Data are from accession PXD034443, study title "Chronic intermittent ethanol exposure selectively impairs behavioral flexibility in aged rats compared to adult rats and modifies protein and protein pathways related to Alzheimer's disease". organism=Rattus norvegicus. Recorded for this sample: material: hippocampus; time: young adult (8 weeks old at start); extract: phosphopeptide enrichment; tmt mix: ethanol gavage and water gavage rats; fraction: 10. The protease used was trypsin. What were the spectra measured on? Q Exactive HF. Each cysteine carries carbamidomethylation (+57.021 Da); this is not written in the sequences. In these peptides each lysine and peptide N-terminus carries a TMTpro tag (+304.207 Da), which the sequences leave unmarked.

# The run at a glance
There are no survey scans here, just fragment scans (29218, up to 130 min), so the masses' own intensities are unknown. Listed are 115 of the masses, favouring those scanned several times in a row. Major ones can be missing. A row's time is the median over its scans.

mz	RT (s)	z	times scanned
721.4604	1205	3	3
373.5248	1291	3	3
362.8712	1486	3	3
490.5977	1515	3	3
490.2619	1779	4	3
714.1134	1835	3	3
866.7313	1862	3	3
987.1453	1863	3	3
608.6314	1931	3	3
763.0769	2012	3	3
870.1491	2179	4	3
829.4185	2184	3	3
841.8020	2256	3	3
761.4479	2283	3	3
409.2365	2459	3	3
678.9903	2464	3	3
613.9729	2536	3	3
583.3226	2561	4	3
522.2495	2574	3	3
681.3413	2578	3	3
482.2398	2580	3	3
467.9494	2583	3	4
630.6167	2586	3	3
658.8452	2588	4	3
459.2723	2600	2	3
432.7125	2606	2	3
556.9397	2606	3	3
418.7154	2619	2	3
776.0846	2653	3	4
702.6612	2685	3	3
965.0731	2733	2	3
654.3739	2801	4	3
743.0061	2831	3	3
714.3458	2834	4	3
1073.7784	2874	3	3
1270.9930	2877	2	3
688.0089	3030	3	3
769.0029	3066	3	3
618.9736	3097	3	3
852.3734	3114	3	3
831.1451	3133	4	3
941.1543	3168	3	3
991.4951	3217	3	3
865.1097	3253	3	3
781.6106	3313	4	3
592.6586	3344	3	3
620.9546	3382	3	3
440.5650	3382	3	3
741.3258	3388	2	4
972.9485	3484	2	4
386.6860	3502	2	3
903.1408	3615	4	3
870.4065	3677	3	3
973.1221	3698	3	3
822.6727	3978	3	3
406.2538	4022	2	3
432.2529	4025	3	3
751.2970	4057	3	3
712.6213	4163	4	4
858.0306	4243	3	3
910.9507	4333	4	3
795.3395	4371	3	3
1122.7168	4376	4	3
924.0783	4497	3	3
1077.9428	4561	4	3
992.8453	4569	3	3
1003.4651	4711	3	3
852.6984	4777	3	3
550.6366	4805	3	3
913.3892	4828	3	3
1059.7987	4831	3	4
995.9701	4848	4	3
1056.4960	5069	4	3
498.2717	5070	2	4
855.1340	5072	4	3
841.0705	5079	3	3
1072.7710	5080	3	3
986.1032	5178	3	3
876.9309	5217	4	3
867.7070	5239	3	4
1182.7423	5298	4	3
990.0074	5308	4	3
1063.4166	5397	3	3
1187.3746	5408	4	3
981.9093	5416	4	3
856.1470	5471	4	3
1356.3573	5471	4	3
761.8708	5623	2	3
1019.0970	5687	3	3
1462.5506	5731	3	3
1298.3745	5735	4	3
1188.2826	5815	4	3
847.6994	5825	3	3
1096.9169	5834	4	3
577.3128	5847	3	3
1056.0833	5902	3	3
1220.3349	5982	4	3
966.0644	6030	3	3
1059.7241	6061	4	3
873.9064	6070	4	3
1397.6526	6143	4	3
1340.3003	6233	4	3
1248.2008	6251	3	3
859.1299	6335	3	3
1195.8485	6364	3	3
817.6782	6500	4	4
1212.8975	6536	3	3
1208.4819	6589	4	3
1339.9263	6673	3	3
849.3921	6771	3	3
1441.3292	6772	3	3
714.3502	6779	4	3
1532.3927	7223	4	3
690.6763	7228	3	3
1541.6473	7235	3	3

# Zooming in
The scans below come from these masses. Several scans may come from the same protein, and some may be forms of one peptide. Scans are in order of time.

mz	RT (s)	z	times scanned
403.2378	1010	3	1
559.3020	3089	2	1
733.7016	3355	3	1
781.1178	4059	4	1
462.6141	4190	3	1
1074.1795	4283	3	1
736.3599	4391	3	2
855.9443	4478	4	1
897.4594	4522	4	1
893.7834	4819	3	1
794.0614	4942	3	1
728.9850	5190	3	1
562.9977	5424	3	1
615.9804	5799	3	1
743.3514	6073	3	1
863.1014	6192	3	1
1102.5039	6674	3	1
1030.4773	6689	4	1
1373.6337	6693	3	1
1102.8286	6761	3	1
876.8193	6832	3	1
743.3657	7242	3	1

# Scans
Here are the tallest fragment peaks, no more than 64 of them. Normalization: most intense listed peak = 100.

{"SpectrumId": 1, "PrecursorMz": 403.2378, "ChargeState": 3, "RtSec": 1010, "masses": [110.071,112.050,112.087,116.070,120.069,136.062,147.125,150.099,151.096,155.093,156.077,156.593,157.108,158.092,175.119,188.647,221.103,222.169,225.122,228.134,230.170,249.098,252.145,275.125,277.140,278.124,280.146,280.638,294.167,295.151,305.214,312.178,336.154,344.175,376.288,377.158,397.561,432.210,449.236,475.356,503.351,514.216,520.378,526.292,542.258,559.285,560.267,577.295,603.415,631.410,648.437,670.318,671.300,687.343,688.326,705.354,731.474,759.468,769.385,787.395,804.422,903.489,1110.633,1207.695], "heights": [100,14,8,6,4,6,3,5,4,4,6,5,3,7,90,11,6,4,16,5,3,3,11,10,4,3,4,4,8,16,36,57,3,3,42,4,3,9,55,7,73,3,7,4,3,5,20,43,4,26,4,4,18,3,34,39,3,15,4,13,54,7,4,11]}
Possible identities: {"VVQQHHR": "99%"}
Source protein: Acid sphingomyelinase-like phosphodiesterase (Smpdl3b, Q4V7D9)
Marked peaks: 110.071 imm(H) | 112.087 imm(R-17) | 156.593 y2^2 | 157.108 y1-18 | 158.092 y1-17 | 175.119 y1 | 225.122 y3^2 | 228.134 internal VQ | 275.125 internal HH | 280.638 y4-17^2 | 294.167 y2-18 | 295.151 y2-17 | 305.214 whole tag | 312.178 y2 | 376.288 a1 | 397.561 precursor-17^3 | 432.210 y3-17 | 449.236 y3 | 475.356 a2 | 503.351 b2 | 559.285 y4-18 | 560.267 y4-17 | 577.295 y4 | 603.415 a3 | 631.410 b3 | 688.326 y5-17 | 705.354 y5 | 731.474 a4 | 759.468 b4 | 787.395 y6-17 | 804.422 y6 | 1207.695 precursor

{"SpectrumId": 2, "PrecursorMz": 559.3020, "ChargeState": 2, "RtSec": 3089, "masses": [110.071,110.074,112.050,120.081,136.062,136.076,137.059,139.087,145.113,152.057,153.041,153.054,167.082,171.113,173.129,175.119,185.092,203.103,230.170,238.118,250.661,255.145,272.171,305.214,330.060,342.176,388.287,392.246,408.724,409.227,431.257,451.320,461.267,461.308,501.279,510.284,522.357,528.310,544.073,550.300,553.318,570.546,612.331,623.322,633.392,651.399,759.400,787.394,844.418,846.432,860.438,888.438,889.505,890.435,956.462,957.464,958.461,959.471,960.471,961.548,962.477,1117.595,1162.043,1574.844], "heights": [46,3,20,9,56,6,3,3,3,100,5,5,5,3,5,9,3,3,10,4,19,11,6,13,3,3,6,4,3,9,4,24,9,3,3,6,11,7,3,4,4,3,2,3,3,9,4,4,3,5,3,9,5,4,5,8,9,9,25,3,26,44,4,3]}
Possible identities: {"SYGFSPR": "90%"}
Source protein: Tyrosine-protein phosphatase non-receptor type substrate 1 (Sirpa, Q499T3)
Marked peaks: 120.081 imm(F) | 136.076 imm(Y) | 175.119 y1 | 255.145 y2-17 | 272.171 y2 | 305.214 whole tag | 342.176 y3-17 | 392.246 b1 | 550.300 precursor-18^2 | 612.331 b3 | 759.400 b4 | 846.432 b5 | 1117.595 precursor

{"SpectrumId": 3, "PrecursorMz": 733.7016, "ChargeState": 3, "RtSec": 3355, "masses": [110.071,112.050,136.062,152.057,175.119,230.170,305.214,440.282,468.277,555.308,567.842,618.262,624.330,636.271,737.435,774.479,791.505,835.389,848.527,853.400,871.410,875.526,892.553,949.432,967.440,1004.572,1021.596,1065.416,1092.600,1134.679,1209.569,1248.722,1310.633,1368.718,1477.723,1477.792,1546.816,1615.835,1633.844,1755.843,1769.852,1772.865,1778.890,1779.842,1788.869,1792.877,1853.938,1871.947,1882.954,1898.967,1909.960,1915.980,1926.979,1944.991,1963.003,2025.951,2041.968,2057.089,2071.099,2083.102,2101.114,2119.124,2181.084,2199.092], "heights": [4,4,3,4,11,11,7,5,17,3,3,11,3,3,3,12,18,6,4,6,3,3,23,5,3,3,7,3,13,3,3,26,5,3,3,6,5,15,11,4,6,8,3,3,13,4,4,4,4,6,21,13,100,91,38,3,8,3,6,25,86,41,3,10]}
Possible identities: {"YSS(ph)NDNLETPSKR": "98%"}
Source protein: Occludin (Ocln, Q6P6T5)
Marked peaks: 175.119 y1 | 305.214 whole tag | 440.282 a1 | 468.277 b1 | 555.308 b2 | 567.842 y7^2 | 624.330 b3-98 | 774.479 y4-17 | 791.505 y4 | 853.400 b5-98 | 875.526 y5-17 | 892.553 y5 | 967.440 b6-98 | 1004.572 y6-17 | 1021.596 y6 | 1065.416 b6 | 1134.679 y7 | 1209.569 b8-98 | 1248.722 y8 | 1477.792 y10 | 1546.816 y11-98 | 1633.844 y12-98 | 2199.092 precursor

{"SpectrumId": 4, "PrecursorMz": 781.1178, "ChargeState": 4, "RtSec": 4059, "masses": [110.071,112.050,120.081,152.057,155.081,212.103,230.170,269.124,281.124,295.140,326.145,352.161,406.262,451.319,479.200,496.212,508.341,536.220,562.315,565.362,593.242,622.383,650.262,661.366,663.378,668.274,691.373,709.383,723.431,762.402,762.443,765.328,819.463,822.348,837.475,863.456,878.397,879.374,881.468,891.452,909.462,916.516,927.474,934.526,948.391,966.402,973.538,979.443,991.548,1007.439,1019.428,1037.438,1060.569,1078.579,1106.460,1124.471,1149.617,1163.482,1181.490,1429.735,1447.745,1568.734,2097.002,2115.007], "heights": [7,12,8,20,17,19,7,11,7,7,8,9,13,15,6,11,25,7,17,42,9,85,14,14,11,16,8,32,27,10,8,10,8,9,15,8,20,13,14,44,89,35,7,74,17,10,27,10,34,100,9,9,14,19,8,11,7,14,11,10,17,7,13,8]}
Possible identities: {"TSS(ph)FAEPGGGGGGGGGGPGGSASGPGGTGGGK": "50%", "TS(ph)SFAEPGGGGGGGGGGPGGSASGPGGTGGGK": "45%"}
These differ only in where the modification sits.
Source protein: Glycogen synthase kinase-3 alpha (Gsk3a, P18265)
Marked peaks (top candidate): 120.081 imm(F) | 155.081 internal PG | 212.103 internal PGG | 269.124 internal PGGG | 326.145 internal PGGGG | 406.262 b1 | 451.319 y1 | 508.341 y2 | 562.315 b3-98 | 565.362 y3 | 622.383 y4 | 709.383 b4-98 | 723.431 y5 | 762.443 y6-18 | 819.463 y7-18 | 837.475 y7 | 878.397 b5 | 909.462 b6-98 | 916.516 y8-18 | 934.526 y8 | 973.538 y9-18 | 979.443 a6 | 991.548 y9 | 1007.439 b6 | 1060.569 y10-18 | 1078.579 y10 | 1149.617 y11 | 1429.735 y15-18 | 1447.745 y15 | 2097.002 y26-18 | 2115.007 y26

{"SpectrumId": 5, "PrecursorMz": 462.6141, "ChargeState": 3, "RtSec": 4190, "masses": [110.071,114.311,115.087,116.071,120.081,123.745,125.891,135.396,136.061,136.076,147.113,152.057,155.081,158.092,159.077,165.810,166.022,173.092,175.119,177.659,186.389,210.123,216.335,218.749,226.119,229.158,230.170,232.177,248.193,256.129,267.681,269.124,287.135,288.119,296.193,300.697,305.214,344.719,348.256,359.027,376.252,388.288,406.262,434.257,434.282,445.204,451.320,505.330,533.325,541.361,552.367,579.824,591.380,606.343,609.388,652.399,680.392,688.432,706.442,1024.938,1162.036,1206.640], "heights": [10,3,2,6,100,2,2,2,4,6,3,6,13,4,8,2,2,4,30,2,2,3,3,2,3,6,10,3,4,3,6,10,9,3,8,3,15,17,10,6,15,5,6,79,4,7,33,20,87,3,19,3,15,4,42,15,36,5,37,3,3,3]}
Possible identities: {"EVFPGTK": "99%"}
Source protein: Acid sphingomyelinase-like phosphodiesterase (Smpdl3b, Q4V7D9)
Marked peaks: 120.081 imm(F) | 155.081 internal PG | 159.077 internal GT | 256.129 internal PGT | 267.681 y2-18^2 | 296.193 y3-18^2 | 305.214 whole tag | 344.719 y4-18^2 | 406.262 a1 | 434.257 b1 | 451.320 y1 | 505.330 a2 | 533.325 b2 | 552.367 y2 | 591.380 y3-18 | 609.388 y3 | 652.399 a3 | 680.392 b3 | 688.432 y4-18 | 706.442 y4

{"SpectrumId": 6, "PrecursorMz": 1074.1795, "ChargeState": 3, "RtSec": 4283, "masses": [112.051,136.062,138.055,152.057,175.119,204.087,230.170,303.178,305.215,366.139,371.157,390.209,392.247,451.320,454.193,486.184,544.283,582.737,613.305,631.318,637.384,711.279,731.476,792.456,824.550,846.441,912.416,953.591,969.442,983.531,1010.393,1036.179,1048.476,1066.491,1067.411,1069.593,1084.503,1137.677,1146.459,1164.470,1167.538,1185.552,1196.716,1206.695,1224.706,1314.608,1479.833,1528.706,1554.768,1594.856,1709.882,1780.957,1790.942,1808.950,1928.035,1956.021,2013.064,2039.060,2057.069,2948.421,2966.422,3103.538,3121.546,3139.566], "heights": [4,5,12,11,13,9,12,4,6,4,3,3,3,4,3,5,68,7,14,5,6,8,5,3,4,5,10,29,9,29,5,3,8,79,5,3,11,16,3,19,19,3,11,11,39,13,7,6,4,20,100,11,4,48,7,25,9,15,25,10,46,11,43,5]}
Possible identities: {"SKEPSSPGTDDVFTPGPSDS(ph)PGSQR": "98%"}
Source protein: Sodium/hydrogen exchanger 1 (Slc9a1, P26431)
Marked peaks: 175.119 y1 | 303.178 y2 | 305.215 whole tag | 371.157 internal PGTD | 390.209 y3 | 392.247 b1 | 454.193 internal PGPSD | 486.184 internal PGTDD | 544.283 y5 | 582.737 y11^2 | 613.305 y6-98 | 711.279 y6 | 824.550 b2 | 846.441 b11-18^2 | 912.416 y9-98 | 953.591 b3 | 969.442 y10-98 | 1010.393 y9 | 1066.491 y11-98 | 1067.411 y10 | 1137.677 b5 | 1146.459 y11-18 | 1164.470 y11 | 1167.538 y12-98 | 1196.716 a6 | 1206.695 b6-18 | 1224.706 b6 | 1314.608 y13-98 | 1479.833 b9 | 1528.706 y15-98 | 1594.856 b10 | 1709.882 b11 | 1780.957 a12 | 1790.942 b12-18 | 1808.950 b12 | 1928.035 a13 | 1956.021 b13 | 2039.060 b14-18 | 2057.069 b14 | 2948.421 b24-98

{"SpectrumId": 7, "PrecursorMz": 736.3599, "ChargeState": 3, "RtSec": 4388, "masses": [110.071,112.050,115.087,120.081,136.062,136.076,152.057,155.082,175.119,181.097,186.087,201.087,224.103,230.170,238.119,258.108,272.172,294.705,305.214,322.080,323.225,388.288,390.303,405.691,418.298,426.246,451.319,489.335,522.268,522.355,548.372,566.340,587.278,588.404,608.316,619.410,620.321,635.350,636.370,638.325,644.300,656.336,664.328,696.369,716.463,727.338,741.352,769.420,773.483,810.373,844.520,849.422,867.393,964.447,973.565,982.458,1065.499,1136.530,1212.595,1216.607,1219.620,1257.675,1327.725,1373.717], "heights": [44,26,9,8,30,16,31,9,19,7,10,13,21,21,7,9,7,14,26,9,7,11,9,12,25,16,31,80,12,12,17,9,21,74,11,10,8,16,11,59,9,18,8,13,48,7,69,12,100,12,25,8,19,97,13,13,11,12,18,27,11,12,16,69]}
Possible identities: {"IAVQGAEATPGS(ph)PGPARED": "85%", "IAVQGAEAT(ph)PGSPGPARED": "10%"}
These differ only in where the modification sits.
Source protein: non-specific serine/threonine protein kinase (Mast3, A0A8I6A5R8)
Marked peaks (top candidate): 155.082 internal PG | 186.087 internal QG | 201.087 internal AE | 258.108 internal GAE | 305.214 whole tag | 322.080 internal PGS(ph) | 390.303 a1 | 405.691 y8-98^2 | 418.298 b1 | 489.335 b2 | 587.278 y5 | 588.404 b3 | 608.316 internal PGPARE | 644.300 y6 | 716.463 b4 | 741.352 y7 | 773.483 b5 | 810.373 y8-98 | 844.520 b6 | 867.393 y9-98 | 964.447 y10-98 | 973.565 b7 | 1065.499 y11-98 | 1136.530 y12-98

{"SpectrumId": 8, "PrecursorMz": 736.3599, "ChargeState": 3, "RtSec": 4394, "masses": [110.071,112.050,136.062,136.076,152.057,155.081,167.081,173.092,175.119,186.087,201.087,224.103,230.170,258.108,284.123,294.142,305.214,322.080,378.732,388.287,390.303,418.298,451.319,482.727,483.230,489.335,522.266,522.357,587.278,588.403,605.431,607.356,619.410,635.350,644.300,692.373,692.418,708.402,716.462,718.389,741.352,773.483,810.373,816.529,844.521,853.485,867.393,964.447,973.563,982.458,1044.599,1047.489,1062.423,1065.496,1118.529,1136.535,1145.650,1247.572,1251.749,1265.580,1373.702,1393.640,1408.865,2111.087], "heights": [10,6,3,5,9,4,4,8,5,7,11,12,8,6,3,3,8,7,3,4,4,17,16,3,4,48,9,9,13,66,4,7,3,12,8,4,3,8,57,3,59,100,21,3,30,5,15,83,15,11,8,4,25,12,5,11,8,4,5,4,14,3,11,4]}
Same precursor as scan 7 and at about the same time. Recurring here: that scan's b3, b4, b5, b6, b7, y5, y6 and y7.
Possible identities: {"IAVQGAEATPGS(ph)PGPARED": "99%"}
Source protein: non-specific serine/threonine protein kinase (Mast3, A0A8I6A5R8)
Marked peaks: 155.081 internal PG | 173.092 internal AT | 186.087 internal QG | 201.087 internal AE | 258.108 internal GAE | 294.142 y5^2 | 305.214 whole tag | 322.080 internal PGS(ph) | 390.303 a1 | 418.298 b1 | 482.727 y10-98^2 | 483.230 y10-98^2 13C | 489.335 b2 | 587.278 y5 | 588.403 b3 | 644.300 y6 | 716.462 b4 | 741.352 y7 | 773.483 b5 | 810.373 y8-98 | 816.529 a6 | 844.521 b6 | 867.393 y9-98 | 964.447 y10-98 | 973.563 b7 | 1044.599 b8 | 1062.423 y10 | 1065.496 y11-98 | 1136.535 y12-98 | 1145.650 b9 | 1265.580 y13-98 | 1393.640 y15-98

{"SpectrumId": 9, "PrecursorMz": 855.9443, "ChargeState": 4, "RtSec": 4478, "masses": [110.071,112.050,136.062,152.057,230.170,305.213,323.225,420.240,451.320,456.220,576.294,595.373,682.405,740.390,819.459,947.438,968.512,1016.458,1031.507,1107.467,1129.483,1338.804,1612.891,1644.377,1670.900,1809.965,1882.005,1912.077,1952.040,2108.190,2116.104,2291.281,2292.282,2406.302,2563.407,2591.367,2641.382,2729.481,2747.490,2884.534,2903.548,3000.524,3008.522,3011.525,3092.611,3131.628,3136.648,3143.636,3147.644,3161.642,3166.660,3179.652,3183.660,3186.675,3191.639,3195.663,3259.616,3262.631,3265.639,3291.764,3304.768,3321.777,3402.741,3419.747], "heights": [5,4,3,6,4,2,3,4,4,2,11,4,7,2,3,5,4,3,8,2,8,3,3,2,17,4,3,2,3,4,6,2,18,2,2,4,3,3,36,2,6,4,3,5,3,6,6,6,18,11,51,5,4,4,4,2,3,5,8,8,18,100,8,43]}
Possible identities: {"DSS(ph)PSRDPSPVCGSLRPPIVIHSSGK": "80%", "DS(ph)SPSRDPSPVCGSLRPPIVIHSSGK": "5%"}
These differ only in where the modification sits.
Source protein: non-specific serine/threonine protein kinase (Mast3, A0A8I6A5R8)
Marked peaks (top candidate): 110.071 imm(H) | 305.213 whole tag | 420.240 b1 | 451.320 y1 | 456.220 internal PSRD | 576.294 b3-98 | 595.373 y3 | 682.405 y4 | 819.459 y5 | 1031.507 b7-98 | 1129.483 b7 | 1338.804 y10 | 1912.077 y15 | 2108.190 y17 | 2292.282 y19 | 2563.407 y21 | 2641.382 b22-98 | 2729.481 y23-18 | 2747.490 y23 | 2903.548 y25-98

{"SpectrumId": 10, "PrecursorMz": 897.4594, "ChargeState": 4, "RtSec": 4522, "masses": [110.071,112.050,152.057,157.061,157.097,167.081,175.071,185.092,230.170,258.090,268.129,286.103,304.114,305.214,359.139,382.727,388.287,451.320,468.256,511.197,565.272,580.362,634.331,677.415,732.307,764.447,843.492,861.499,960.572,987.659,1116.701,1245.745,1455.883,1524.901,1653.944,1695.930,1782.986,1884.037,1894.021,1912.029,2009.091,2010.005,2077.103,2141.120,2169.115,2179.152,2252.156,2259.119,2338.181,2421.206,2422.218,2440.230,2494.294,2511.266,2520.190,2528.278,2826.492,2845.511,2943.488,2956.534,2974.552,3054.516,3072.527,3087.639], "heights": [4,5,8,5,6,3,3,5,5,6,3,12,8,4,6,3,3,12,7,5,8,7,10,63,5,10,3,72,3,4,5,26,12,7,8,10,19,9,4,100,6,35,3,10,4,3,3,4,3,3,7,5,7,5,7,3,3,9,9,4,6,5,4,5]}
Possible identities: {"HIKEEPLS(ph)EEEPCTSTAVPSPEK": "98%"}
Source protein: Nucleolar protein 58 (Nop58, Q9QZ86)
Marked peaks: 110.071 imm(H) | 157.097 internal PS-28 | 167.081 internal PS-18 | 185.092 internal PS | 258.090 internal PC | 305.214 whole tag | 359.139 internal PCT | 382.727 y4^2 | 451.320 y1 | 580.362 y2 | 677.415 y3 | 764.447 y4 | 843.492 y5-18 | 861.499 y5 | 960.572 y6 | 987.659 b3 | 1116.701 b4 | 1245.745 b5 | 1455.883 b7 | 1524.901 b8-98 | 1653.944 b9-98 | 1782.986 b10-98 | 1912.029 b11-98 | 2009.091 b12-98 | 2010.005 b11 | 2169.115 b13-98

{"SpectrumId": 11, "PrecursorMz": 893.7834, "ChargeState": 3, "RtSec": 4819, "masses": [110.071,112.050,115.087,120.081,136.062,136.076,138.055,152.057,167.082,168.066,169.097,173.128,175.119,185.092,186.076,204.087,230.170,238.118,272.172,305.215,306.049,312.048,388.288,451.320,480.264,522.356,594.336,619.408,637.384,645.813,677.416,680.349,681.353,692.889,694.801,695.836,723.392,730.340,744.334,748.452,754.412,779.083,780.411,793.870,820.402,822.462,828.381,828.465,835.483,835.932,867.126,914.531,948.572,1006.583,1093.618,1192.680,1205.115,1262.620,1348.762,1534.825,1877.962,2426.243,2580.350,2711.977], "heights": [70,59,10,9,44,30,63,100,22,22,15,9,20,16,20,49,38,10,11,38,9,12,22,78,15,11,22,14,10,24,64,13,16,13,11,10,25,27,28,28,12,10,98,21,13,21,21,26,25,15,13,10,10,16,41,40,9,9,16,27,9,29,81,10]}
Possible identities: {"RNS(ph)TVDCNGVVSLIGPGSHIGR": "65%", "RNST(ph)VDCNGVVSLIGPGSHIGR": "25%"}
These differ only in where the modification sits.
Source protein: Sodium channel protein type 8 subunit alpha (Scn8a, O88420)
Marked peaks (top candidate): 110.071 imm(H) | 175.119 y1 | 305.215 whole tag | 480.264 b6-98^2 | 645.813 b9-98^2 | 694.801 b9^2 | 723.392 y7 | 744.334 b10^2 | 780.411 y8 | 793.870 b11^2 | 828.381 b12-18^2 | 1006.583 y10 | 1093.618 y11 | 1192.680 y12 | 1348.762 y14

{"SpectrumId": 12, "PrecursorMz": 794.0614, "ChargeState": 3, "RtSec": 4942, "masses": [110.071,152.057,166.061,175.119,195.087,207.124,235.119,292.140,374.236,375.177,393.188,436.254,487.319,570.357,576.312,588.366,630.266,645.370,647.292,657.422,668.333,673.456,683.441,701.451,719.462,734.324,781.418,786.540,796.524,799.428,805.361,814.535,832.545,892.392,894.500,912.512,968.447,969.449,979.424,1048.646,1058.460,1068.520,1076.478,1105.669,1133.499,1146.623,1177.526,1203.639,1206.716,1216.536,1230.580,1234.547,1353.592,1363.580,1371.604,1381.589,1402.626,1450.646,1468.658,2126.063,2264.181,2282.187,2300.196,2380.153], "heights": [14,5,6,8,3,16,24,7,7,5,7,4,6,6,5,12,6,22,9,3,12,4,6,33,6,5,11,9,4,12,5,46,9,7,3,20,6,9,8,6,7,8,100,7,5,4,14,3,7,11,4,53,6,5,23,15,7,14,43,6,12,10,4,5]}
Possible identities: {"S(ph)LTLLPHGTPSSASPCSQR": "99%"}
Source protein: Oxysterol-binding protein (Osbpl10, F1LWM8)
Marked peaks: 110.071 imm(H) | 175.119 y1 | 195.087 internal HG | 207.124 internal PH-28 | 235.119 internal PH | 292.140 internal PHG | 393.188 internal PHGT | 487.319 b2-98 | 588.366 b3-98 | 630.266 y5-17 | 647.292 y5 | 668.333 b3-18 | 701.451 b4-98 | 734.324 y6 | 781.418 b4-18 | 799.428 b4 | 805.361 y7 | 814.535 b5-98 | 892.392 y8 | 894.500 b5-18 | 912.512 b5 | 979.424 y9 | 1048.646 b7-98 | 1058.460 y10-18 | 1076.478 y10 | 1105.669 b8-98 | 1146.623 b7 | 1177.526 y11 | 1203.639 b8 | 1206.716 b9-98 | 1216.536 y12-18 | 1234.547 y12 | 1353.592 y13-18 | 1371.604 y13 | 1450.646 y14-18 | 1468.658 y14 | 2380.153 precursor

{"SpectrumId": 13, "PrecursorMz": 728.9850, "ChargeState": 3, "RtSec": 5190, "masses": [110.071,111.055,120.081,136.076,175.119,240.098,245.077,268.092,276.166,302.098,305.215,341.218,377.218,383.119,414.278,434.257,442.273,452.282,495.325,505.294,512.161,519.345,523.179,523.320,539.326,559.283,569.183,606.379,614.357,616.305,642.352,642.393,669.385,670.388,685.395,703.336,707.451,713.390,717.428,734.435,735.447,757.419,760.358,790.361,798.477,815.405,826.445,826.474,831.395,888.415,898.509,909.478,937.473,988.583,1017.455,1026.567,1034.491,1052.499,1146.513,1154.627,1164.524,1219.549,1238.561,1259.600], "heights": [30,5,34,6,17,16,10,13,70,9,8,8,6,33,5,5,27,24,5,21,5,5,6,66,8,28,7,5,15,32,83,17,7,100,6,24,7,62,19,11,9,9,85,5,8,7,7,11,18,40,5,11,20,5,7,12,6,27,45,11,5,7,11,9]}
Possible identities: {"FAFSS(ph)EDEGAGSGPADTR": "95%"}
Source protein: non-specific serine/threonine protein kinase (Mast3, A0A8I6A5R8)
Marked peaks: 120.081 imm(F) | 175.119 y1 | 245.077 internal ED | 276.166 y2 | 302.098 internal DEG | 305.215 whole tag | 452.282 b1 | 495.325 a2 | 523.320 b2 | 559.283 y5 | 616.305 y6 | 642.393 a3 | 670.388 b3 | 703.336 y7 | 757.419 b4 | 760.358 y8 | 826.445 b5-98 | 831.395 y9 | 888.415 y10 | 1017.455 y11

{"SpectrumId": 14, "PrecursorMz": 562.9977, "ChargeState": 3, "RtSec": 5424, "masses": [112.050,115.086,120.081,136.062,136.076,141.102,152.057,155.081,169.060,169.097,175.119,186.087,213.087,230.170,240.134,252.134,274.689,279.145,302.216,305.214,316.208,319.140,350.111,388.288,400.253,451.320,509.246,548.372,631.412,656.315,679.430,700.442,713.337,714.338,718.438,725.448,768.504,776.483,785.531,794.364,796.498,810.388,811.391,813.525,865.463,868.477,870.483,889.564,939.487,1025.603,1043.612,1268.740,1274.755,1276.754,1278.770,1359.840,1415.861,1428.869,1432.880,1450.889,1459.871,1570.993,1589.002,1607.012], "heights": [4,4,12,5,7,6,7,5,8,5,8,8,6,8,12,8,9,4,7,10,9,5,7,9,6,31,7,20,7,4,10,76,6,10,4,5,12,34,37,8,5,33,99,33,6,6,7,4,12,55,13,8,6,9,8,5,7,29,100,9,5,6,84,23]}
Possible identities: {"RGLS(ph)LPDIK": "99%"}
Source protein: Regulator of G-protein signaling 14 (Rgs14, O08773)
Marked peaks: 305.214 whole tag | 451.320 y1 | 631.412 b3 | 679.430 y3 | 700.442 b4-98 | 776.483 y4 | 813.525 b5-98 | 889.564 y5 | 1025.603 b7-98

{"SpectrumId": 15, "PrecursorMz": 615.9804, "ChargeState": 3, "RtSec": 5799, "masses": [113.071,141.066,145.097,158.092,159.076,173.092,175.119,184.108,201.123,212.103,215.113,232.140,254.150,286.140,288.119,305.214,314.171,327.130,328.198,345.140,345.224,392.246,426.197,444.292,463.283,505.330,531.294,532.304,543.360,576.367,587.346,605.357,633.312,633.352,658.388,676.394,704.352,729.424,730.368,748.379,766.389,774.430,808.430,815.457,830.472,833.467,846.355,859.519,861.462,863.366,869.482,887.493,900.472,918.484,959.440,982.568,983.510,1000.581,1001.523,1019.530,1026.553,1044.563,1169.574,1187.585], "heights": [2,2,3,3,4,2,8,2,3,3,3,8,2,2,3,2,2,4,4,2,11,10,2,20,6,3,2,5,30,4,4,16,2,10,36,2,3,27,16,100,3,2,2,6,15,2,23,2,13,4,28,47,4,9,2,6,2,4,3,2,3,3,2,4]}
Possible identities: {"SAS(ph)TDLGTADVVLGR": "85%", "SAST(ph)DLGTADVVLGR": "10%"}
These differ only in where the modification sits.
Source protein: R3H domain containing 2 (R3hdm2, A0A8I5ZLX2)
Marked peaks (top candidate): 141.066 internal GT-18 | 145.097 internal TA-28 | 158.092 y1-17 | 159.076 internal GT | 173.092 internal TA | 175.119 y1 | 215.113 y2-17 | 232.140 y2 | 286.140 internal DLG | 288.119 internal TAD | 305.214 whole tag | 314.171 internal DVV | 328.198 y3-17 | 345.140 internal GTAD | 345.224 y3 | 392.246 b1 | 444.292 y4 | 463.283 b2 | 532.304 b3-98 | 543.360 y5 | 633.352 b4-98 | 658.388 y6 | 729.424 y7 | 748.379 b5-98 | 830.472 y8 | 846.355 b5 | 861.462 b6-98 | 869.482 y9-18 | 887.493 y9 | 918.484 b7-98 | 959.440 b6 | 982.568 y10-18 | 1000.581 y10 | 1019.530 b8-98

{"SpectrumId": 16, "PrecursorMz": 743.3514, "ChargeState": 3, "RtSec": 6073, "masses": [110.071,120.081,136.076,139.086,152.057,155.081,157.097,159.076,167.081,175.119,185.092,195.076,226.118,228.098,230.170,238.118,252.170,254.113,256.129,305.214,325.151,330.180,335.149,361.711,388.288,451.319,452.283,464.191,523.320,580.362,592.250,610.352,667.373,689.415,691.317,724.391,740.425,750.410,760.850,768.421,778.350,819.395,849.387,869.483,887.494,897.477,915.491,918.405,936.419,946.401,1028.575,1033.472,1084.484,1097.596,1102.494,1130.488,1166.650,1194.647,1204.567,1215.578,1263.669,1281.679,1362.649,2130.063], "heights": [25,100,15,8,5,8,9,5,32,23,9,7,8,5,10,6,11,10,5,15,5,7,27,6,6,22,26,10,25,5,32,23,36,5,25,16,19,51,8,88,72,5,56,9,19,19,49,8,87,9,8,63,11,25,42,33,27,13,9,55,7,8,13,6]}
Possible identities: {"FASGTFLS(ph)PSASVQECR": "99%"}
Source protein: Nuclear pore complex protein Nup98-Nup96 (Nup98, P49793)
Marked peaks: 120.081 imm(F) | 157.097 internal PS-28 | 159.076 internal AS | 167.081 internal PS-18 | 175.119 y1 | 185.092 internal PS | 238.118 internal PSA-18 | 256.129 internal PSA | 305.214 whole tag | 335.149 y2 | 452.283 b1 | 464.191 y3 | 523.320 b2 | 592.250 y4 | 610.352 b3 | 667.373 b4 | 691.317 y5 | 740.425 a5 | 750.410 b5-18 | 768.421 b5 | 778.350 y6 | 849.387 y7 | 887.494 a6 | 897.477 b6-18 | 915.491 b6 | 918.405 y8-18 | 936.419 y8 | 1028.575 b7 | 1033.472 y9 | 1097.596 b8-98 | 1102.494 y10-98 | 1194.647 b9-98 | 1215.578 y11-98 | 1281.679 b10-98 | 1362.649 y12-98

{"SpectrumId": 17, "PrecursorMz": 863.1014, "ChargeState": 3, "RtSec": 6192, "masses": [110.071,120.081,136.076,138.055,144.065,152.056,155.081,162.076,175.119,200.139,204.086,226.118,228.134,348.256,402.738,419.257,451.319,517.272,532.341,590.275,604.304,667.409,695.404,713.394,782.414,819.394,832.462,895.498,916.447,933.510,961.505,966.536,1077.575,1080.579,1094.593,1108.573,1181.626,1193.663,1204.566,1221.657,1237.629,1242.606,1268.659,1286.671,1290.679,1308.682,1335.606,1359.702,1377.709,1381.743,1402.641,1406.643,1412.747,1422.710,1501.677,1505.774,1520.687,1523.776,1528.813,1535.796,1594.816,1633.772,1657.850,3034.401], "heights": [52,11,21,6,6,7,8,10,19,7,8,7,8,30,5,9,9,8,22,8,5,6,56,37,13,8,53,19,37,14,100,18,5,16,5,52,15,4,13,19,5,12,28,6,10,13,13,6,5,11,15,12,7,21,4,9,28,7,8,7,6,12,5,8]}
Possible identities: {"NIYHEFLSSQALS(ph)PVNIDR": "99%"}
Source protein: Regulator of G-protein signaling 14 (Rgs14, O08773)
Marked peaks: 110.071 imm(H) | 120.081 imm(F) | 136.076 imm(Y) | 175.119 y1 | 200.139 internal NI-28 | 228.134 internal NI | 419.257 b1 | 517.272 y4 | 532.341 b2 | 667.409 a3 | 695.404 b3 | 713.394 y6 | 782.414 y7-98 | 832.462 b4 | 895.498 y8-98 | 933.510 a5 | 961.505 b5 | 966.536 y9-98 | 1080.579 a6 | 1094.593 y10-98 | 1108.573 b6 | 1181.626 y11-98 | 1193.663 a7 | 1221.657 b7 | 1268.659 y12-98 | 1290.679 b8-18 | 1308.682 b8 | 1377.709 b9-18 | 1381.743 y13-98 | 1505.774 b10-18 | 1523.776 b10 | 1528.813 y14-98 | 1594.816 b11 | 1657.850 y15-98

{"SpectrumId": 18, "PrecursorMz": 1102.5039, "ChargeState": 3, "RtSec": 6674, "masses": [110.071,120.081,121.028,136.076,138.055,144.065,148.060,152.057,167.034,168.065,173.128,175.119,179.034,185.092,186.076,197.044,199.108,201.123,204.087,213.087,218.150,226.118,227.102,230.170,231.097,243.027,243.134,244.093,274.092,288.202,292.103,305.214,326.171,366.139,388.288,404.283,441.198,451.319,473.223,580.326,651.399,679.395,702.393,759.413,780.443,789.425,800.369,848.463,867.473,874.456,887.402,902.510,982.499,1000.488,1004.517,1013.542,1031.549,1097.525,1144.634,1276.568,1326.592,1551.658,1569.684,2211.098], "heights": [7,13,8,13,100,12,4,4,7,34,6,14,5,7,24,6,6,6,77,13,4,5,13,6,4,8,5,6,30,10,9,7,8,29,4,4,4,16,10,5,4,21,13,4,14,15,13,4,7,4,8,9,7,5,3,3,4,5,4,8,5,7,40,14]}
Possible identities: {"SSTVTSDDNDNEYTTELELSPFS(ph)TIR": "60%", "SSTVTSDDNDNEYTTELELSPFST(ph)IR": "35%"}
These differ only in where the modification sits.
Source protein: Prosaposin receptor GPR37 (Gpr37, Q9QYC6)
Marked peaks (top candidate): 120.081 imm(F) | 136.076 imm(Y) | 175.119 y1 | 288.202 y2 | 305.214 whole tag | 473.223 internal TELE | 580.326 b3 | 651.399 a4 | 679.395 b4 | 702.393 y6-98 | 780.443 b5 | 789.425 y7-98 | 800.369 y6 | 867.473 b6 | 887.402 y7 | 902.510 y8-98 | 982.499 b7 | 1000.488 y8 | 1031.549 y9-98 | 1097.525 b8 | 1144.634 y10-98 | 1326.592 b10 | 1551.658 b12-18 | 1569.684 b12

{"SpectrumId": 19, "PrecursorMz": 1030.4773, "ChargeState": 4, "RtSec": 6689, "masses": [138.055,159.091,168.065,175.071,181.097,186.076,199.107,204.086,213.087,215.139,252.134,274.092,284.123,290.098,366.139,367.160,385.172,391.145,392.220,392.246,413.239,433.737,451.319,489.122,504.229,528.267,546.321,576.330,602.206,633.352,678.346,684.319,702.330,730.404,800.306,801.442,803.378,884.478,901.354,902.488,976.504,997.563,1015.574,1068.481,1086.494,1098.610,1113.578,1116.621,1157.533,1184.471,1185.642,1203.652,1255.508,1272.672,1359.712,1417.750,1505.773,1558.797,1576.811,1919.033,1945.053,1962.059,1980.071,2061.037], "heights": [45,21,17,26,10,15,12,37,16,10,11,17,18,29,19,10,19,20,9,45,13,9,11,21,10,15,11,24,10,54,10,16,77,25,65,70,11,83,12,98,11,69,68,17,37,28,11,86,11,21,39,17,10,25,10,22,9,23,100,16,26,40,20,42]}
Possible identities: {"SPSGPATLTSSSQALTETQTGQDWQAPDATPTLTN(deam)S(ph)S": "90%"}
Source protein: Glycogen synthase kinase-3 alpha (Gsk3a, P18265)
Marked peaks: 159.091 imm(W) | 175.071 y2-98 | 181.097 internal TP-18 | 199.107 internal TP | 213.087 internal PD | 215.139 internal TL | 284.123 internal APD | 290.098 y3-98 | 385.172 internal PDAT | 391.145 y4-98 | 392.246 b1 | 413.239 internal TPTL | 489.122 y4 | 504.229 y5-98 | 528.267 internal PTLTN(deam) | 576.330 b3 | 602.206 y5 | 633.352 b4 | 702.330 y7-98 | 730.404 b5 | 800.306 y7 | 801.442 b6 | 803.378 y8-98 | 884.478 b7-18 | 901.354 y8 | 902.488 b7 | 997.563 b8-18 | 1015.574 b8 | 1086.494 y11-98 | 1098.610 b9-18 | 1116.621 b9 | 1157.533 y12-98 | 1184.471 y11 | 1185.642 b10-18 | 1203.652 b10 | 1255.508 y12 | 1272.672 b11-18 | 1359.712 b12-18 | 1505.773 b13 | 1558.797 b14-18 | 1576.811 b14

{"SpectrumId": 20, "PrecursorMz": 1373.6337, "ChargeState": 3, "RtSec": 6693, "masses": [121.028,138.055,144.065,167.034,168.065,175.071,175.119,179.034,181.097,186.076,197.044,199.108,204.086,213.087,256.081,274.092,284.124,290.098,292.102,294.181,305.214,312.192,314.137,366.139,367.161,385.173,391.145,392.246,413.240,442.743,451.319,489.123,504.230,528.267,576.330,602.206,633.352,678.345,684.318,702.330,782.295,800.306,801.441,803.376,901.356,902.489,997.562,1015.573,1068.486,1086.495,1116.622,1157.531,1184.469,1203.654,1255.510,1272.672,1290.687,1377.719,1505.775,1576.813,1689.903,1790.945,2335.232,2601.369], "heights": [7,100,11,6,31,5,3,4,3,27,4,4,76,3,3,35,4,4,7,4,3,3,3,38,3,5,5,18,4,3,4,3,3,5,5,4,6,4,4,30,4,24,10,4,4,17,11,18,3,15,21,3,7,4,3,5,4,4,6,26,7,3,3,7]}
Same neutral mass as scan 19, at another charge and at about the same time. A modification may sit on another residue here, which would move the fragments between the two sites. Recurring here: that scan's b4, b6, b7, b8, b9, b10, b13 and b14.
Possible identities: {"SPSGPATLTSSSQALTET(ph)QTGQDWQAPDATPTLTN(deam)SS": "90%"}
Source protein: Glycogen synthase kinase-3 alpha (Gsk3a, P18265)
Marked peaks: 175.071 y2-18 | 284.124 internal APD | 290.098 y3-18 | 294.181 internal PTL-18 | 305.214 whole tag | 312.192 internal PTL | 385.173 internal PDAT | 391.145 y4-18 | 392.246 b1 | 413.240 internal TPTL | 504.230 y5-18 | 528.267 internal PTLTN(deam) | 576.330 b3 | 633.352 b4 | 702.330 y7-18 | 801.441 b6 | 803.376 y8-18 | 902.489 b7 | 997.562 b8-18 | 1015.573 b8 | 1086.495 y11-18 | 1116.622 b9 | 1157.531 y12-18 | 1203.654 b10 | 1272.672 b11-18 | 1290.687 b11 | 1377.719 b12 | 1505.775 b13 | 1576.813 b14 | 1689.903 b15 | 1790.945 b16

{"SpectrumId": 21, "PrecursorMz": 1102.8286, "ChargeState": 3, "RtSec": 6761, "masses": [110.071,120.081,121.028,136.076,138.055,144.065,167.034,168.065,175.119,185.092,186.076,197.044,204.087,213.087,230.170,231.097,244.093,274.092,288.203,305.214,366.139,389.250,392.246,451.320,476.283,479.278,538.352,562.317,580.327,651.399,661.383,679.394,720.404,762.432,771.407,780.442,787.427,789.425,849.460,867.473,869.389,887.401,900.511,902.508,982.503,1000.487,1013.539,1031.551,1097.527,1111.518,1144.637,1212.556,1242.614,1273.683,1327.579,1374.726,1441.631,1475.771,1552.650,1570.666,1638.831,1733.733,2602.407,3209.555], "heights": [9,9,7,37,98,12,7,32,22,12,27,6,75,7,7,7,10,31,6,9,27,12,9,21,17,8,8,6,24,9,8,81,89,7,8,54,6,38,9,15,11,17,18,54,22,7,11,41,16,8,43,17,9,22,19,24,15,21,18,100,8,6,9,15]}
Possible identities: {"SSTVTSDDN(deam)DNEYTTELELS(ph)PFSTIR": "90%"}
Source protein: Prosaposin receptor GPR37 (Gpr37, Q9QYC6)
Marked peaks: 120.081 imm(F) | 136.076 imm(Y) | 175.119 y1 | 213.087 internal TE-18 | 231.097 internal TE | 244.093 internal NE | 288.203 y2 | 305.214 whole tag | 389.250 y3 | 392.246 b1 | 476.283 y4 | 479.278 b2 | 562.317 b3-18 | 580.327 b3 | 651.399 a4 | 661.383 b4-18 | 679.394 b4 | 720.404 y6 | 762.432 b5-18 | 780.442 b5 | 789.425 y7-98 | 849.460 b6-18 | 867.473 b6 | 869.389 y7-18 | 887.401 y7 | 902.508 y8-98 | 982.503 b7 | 1000.487 y8 | 1031.551 y9-98 | 1097.527 b8 | 1111.518 y9-18 | 1144.637 y10-98 | 1212.556 b9 | 1242.614 y10 | 1273.683 y11-98 | 1327.579 b10 | 1374.726 y12-98 | 1441.631 b11 | 1475.771 y13-98 | 1552.650 b12-18 | 1570.666 b12 | 1638.831 y14-98 | 1733.733 b13

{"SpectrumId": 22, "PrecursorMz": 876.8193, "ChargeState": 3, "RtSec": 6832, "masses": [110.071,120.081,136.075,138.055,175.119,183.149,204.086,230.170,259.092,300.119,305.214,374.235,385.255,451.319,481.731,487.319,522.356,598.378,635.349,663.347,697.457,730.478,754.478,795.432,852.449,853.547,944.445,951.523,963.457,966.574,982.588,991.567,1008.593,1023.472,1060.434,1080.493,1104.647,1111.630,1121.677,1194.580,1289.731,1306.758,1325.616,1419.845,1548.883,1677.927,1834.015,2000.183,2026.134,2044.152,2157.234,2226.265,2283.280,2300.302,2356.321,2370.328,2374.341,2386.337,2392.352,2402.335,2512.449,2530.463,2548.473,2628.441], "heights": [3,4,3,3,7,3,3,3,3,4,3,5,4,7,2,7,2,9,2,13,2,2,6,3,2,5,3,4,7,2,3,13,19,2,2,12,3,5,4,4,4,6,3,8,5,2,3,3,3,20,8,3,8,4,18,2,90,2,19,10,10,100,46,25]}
Possible identities: {"S(ph)LPLGVEELGQLPLAEGRPLR": "99%"}
Source protein: Regulator of G-protein signaling 14 (Rgs14, O08773)
Marked peaks: 175.119 y1 | 305.214 whole tag | 385.255 y3 | 487.319 b2-98 | 598.378 y5 | 697.457 b4-98 | 754.478 b5-98 | 795.432 b4 | 852.449 b5 | 853.547 b6-98 | 951.523 b6 | 982.588 b7-98 | 991.567 y9-17 | 1008.593 y9 | 1104.647 y10-17 | 1111.630 b8-98 | 1121.677 y10 | 1289.731 y12-17 | 1306.758 y12 | 1419.845 y13 | 1548.883 y14 | 1677.927 y15 | 1834.015 y17 | 2026.134 y19-18 | 2044.152 y19 | 2157.234 y20 | 2628.441 precursor

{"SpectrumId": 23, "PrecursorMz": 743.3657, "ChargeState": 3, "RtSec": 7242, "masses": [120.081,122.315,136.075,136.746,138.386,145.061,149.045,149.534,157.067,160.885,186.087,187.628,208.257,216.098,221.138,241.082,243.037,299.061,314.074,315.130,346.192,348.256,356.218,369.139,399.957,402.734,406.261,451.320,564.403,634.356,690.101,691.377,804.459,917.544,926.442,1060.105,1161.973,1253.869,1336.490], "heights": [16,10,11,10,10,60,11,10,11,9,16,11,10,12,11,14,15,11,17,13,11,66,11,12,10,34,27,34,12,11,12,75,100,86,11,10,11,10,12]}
Possible identities: {"TPMGLLLEALGQEQEAGS(ph)": "90%"}
Source protein: PRA1 family protein (Praf2, A0A0G2JTX2)
Marked peaks: 145.061 y2-98 | 186.087 internal GQ | 216.098 y3-98 | 243.037 y2 | 314.074 y3 | 315.130 internal GQE | 356.218 internal LLE | 406.261 b1 | 634.356 b3 | 691.377 b4 | 804.459 b5 | 917.544 b6

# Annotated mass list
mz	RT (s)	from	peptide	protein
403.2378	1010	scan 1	VVQQHHR	Smpdl3b
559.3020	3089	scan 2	SYGFSPR	Sirpa
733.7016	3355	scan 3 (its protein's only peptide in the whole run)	YSS(ph)NDNLETPSKR	Ocln (rests on one peptide)
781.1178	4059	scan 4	TSS(ph)FAEPGGGGGGGGGGPGGSASGPGGTGGGK (site uncertain)	Gsk3a
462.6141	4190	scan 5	EVFPGTK	Smpdl3b
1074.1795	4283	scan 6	SKEPSSPGTDDVFTPGPSDS(ph)PGSQR	Slc9a1
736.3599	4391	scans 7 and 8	IAVQGAEATPGS(ph)PGPARED	Mast3
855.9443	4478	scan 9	DSS(ph)PSRDPSPVCGSLRPPIVIHSSGK (site uncertain)	Mast3
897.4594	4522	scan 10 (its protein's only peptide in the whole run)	HIKEEPLS(ph)EEEPCTSTAVPSPEK	Nop58 (rests on one peptide)
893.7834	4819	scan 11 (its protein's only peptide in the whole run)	RNS(ph)TVDCNGVVSLIGPGSHIGR (site uncertain)	Scn8a (rests on one peptide)
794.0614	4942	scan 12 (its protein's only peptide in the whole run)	S(ph)LTLLPHGTPSSASPCSQR	Osbpl10 (rests on one peptide)
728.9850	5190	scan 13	FAFSS(ph)EDEGAGSGPADTR	Mast3
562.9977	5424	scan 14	RGLS(ph)LPDIK	Rgs14
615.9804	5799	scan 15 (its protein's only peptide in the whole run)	SAS(ph)TDLGTADVVLGR (site uncertain)	R3hdm2 (rests on one peptide)
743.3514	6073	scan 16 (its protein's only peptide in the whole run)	FASGTFLS(ph)PSASVQECR	Nup98 (rests on one peptide)
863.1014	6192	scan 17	NIYHEFLSSQALS(ph)PVNIDR	Rgs14
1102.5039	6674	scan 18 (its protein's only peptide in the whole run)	SSTVTSDDNDNEYTTELELSPFS(ph)TIR (site uncertain)	Gpr37 (rests on one peptide)
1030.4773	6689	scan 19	SPSGPATLTSSSQALTETQTGQDWQAPDATPTLTN(deam)S(ph)S	Gsk3a
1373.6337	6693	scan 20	SPSGPATLTSSSQALTET(ph)QTGQDWQAPDATPTLTN(deam)SS	Gsk3a
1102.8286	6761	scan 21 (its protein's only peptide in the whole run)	SSTVTSDDN(deam)DNEYTTELELS(ph)PFSTIR	Gpr37 (rests on one peptide)
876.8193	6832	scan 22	S(ph)LPLGVEELGQLPLAEGRPLR	Rgs14
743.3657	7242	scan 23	TPMGLLLEALGQEQEAGS(ph)	Praf2

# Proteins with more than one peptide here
- Scans 1 and 5: 2 peptides of Acid sphingomyelinase-like phosphodiesterase (Smpdl3b, Q4V7D9). These scans cover residues 121-127 and 262-268 of its 456 residues.
- Scans 4, 19 and 20: 2 peptides of Glycogen synthase kinase-3 alpha (Gsk3a, P18265). These scans cover residues 19-50 and 447-483 of its 483 residues.
- Scans 7, 8, 9 and 13: 3 peptides of non-specific serine/threonine protein kinase (Mast3, A0A8I6A5R8). These scans cover residues 819-836, 958-983 and 1312-1330 of its 1330 residues.
- Scans 14, 17 and 22: 3 peptides of Regulator of G-protein signaling 14 (Rgs14, O08773). These scans cover residues 120-138, 218-238 and 333-341 of its 544 residues.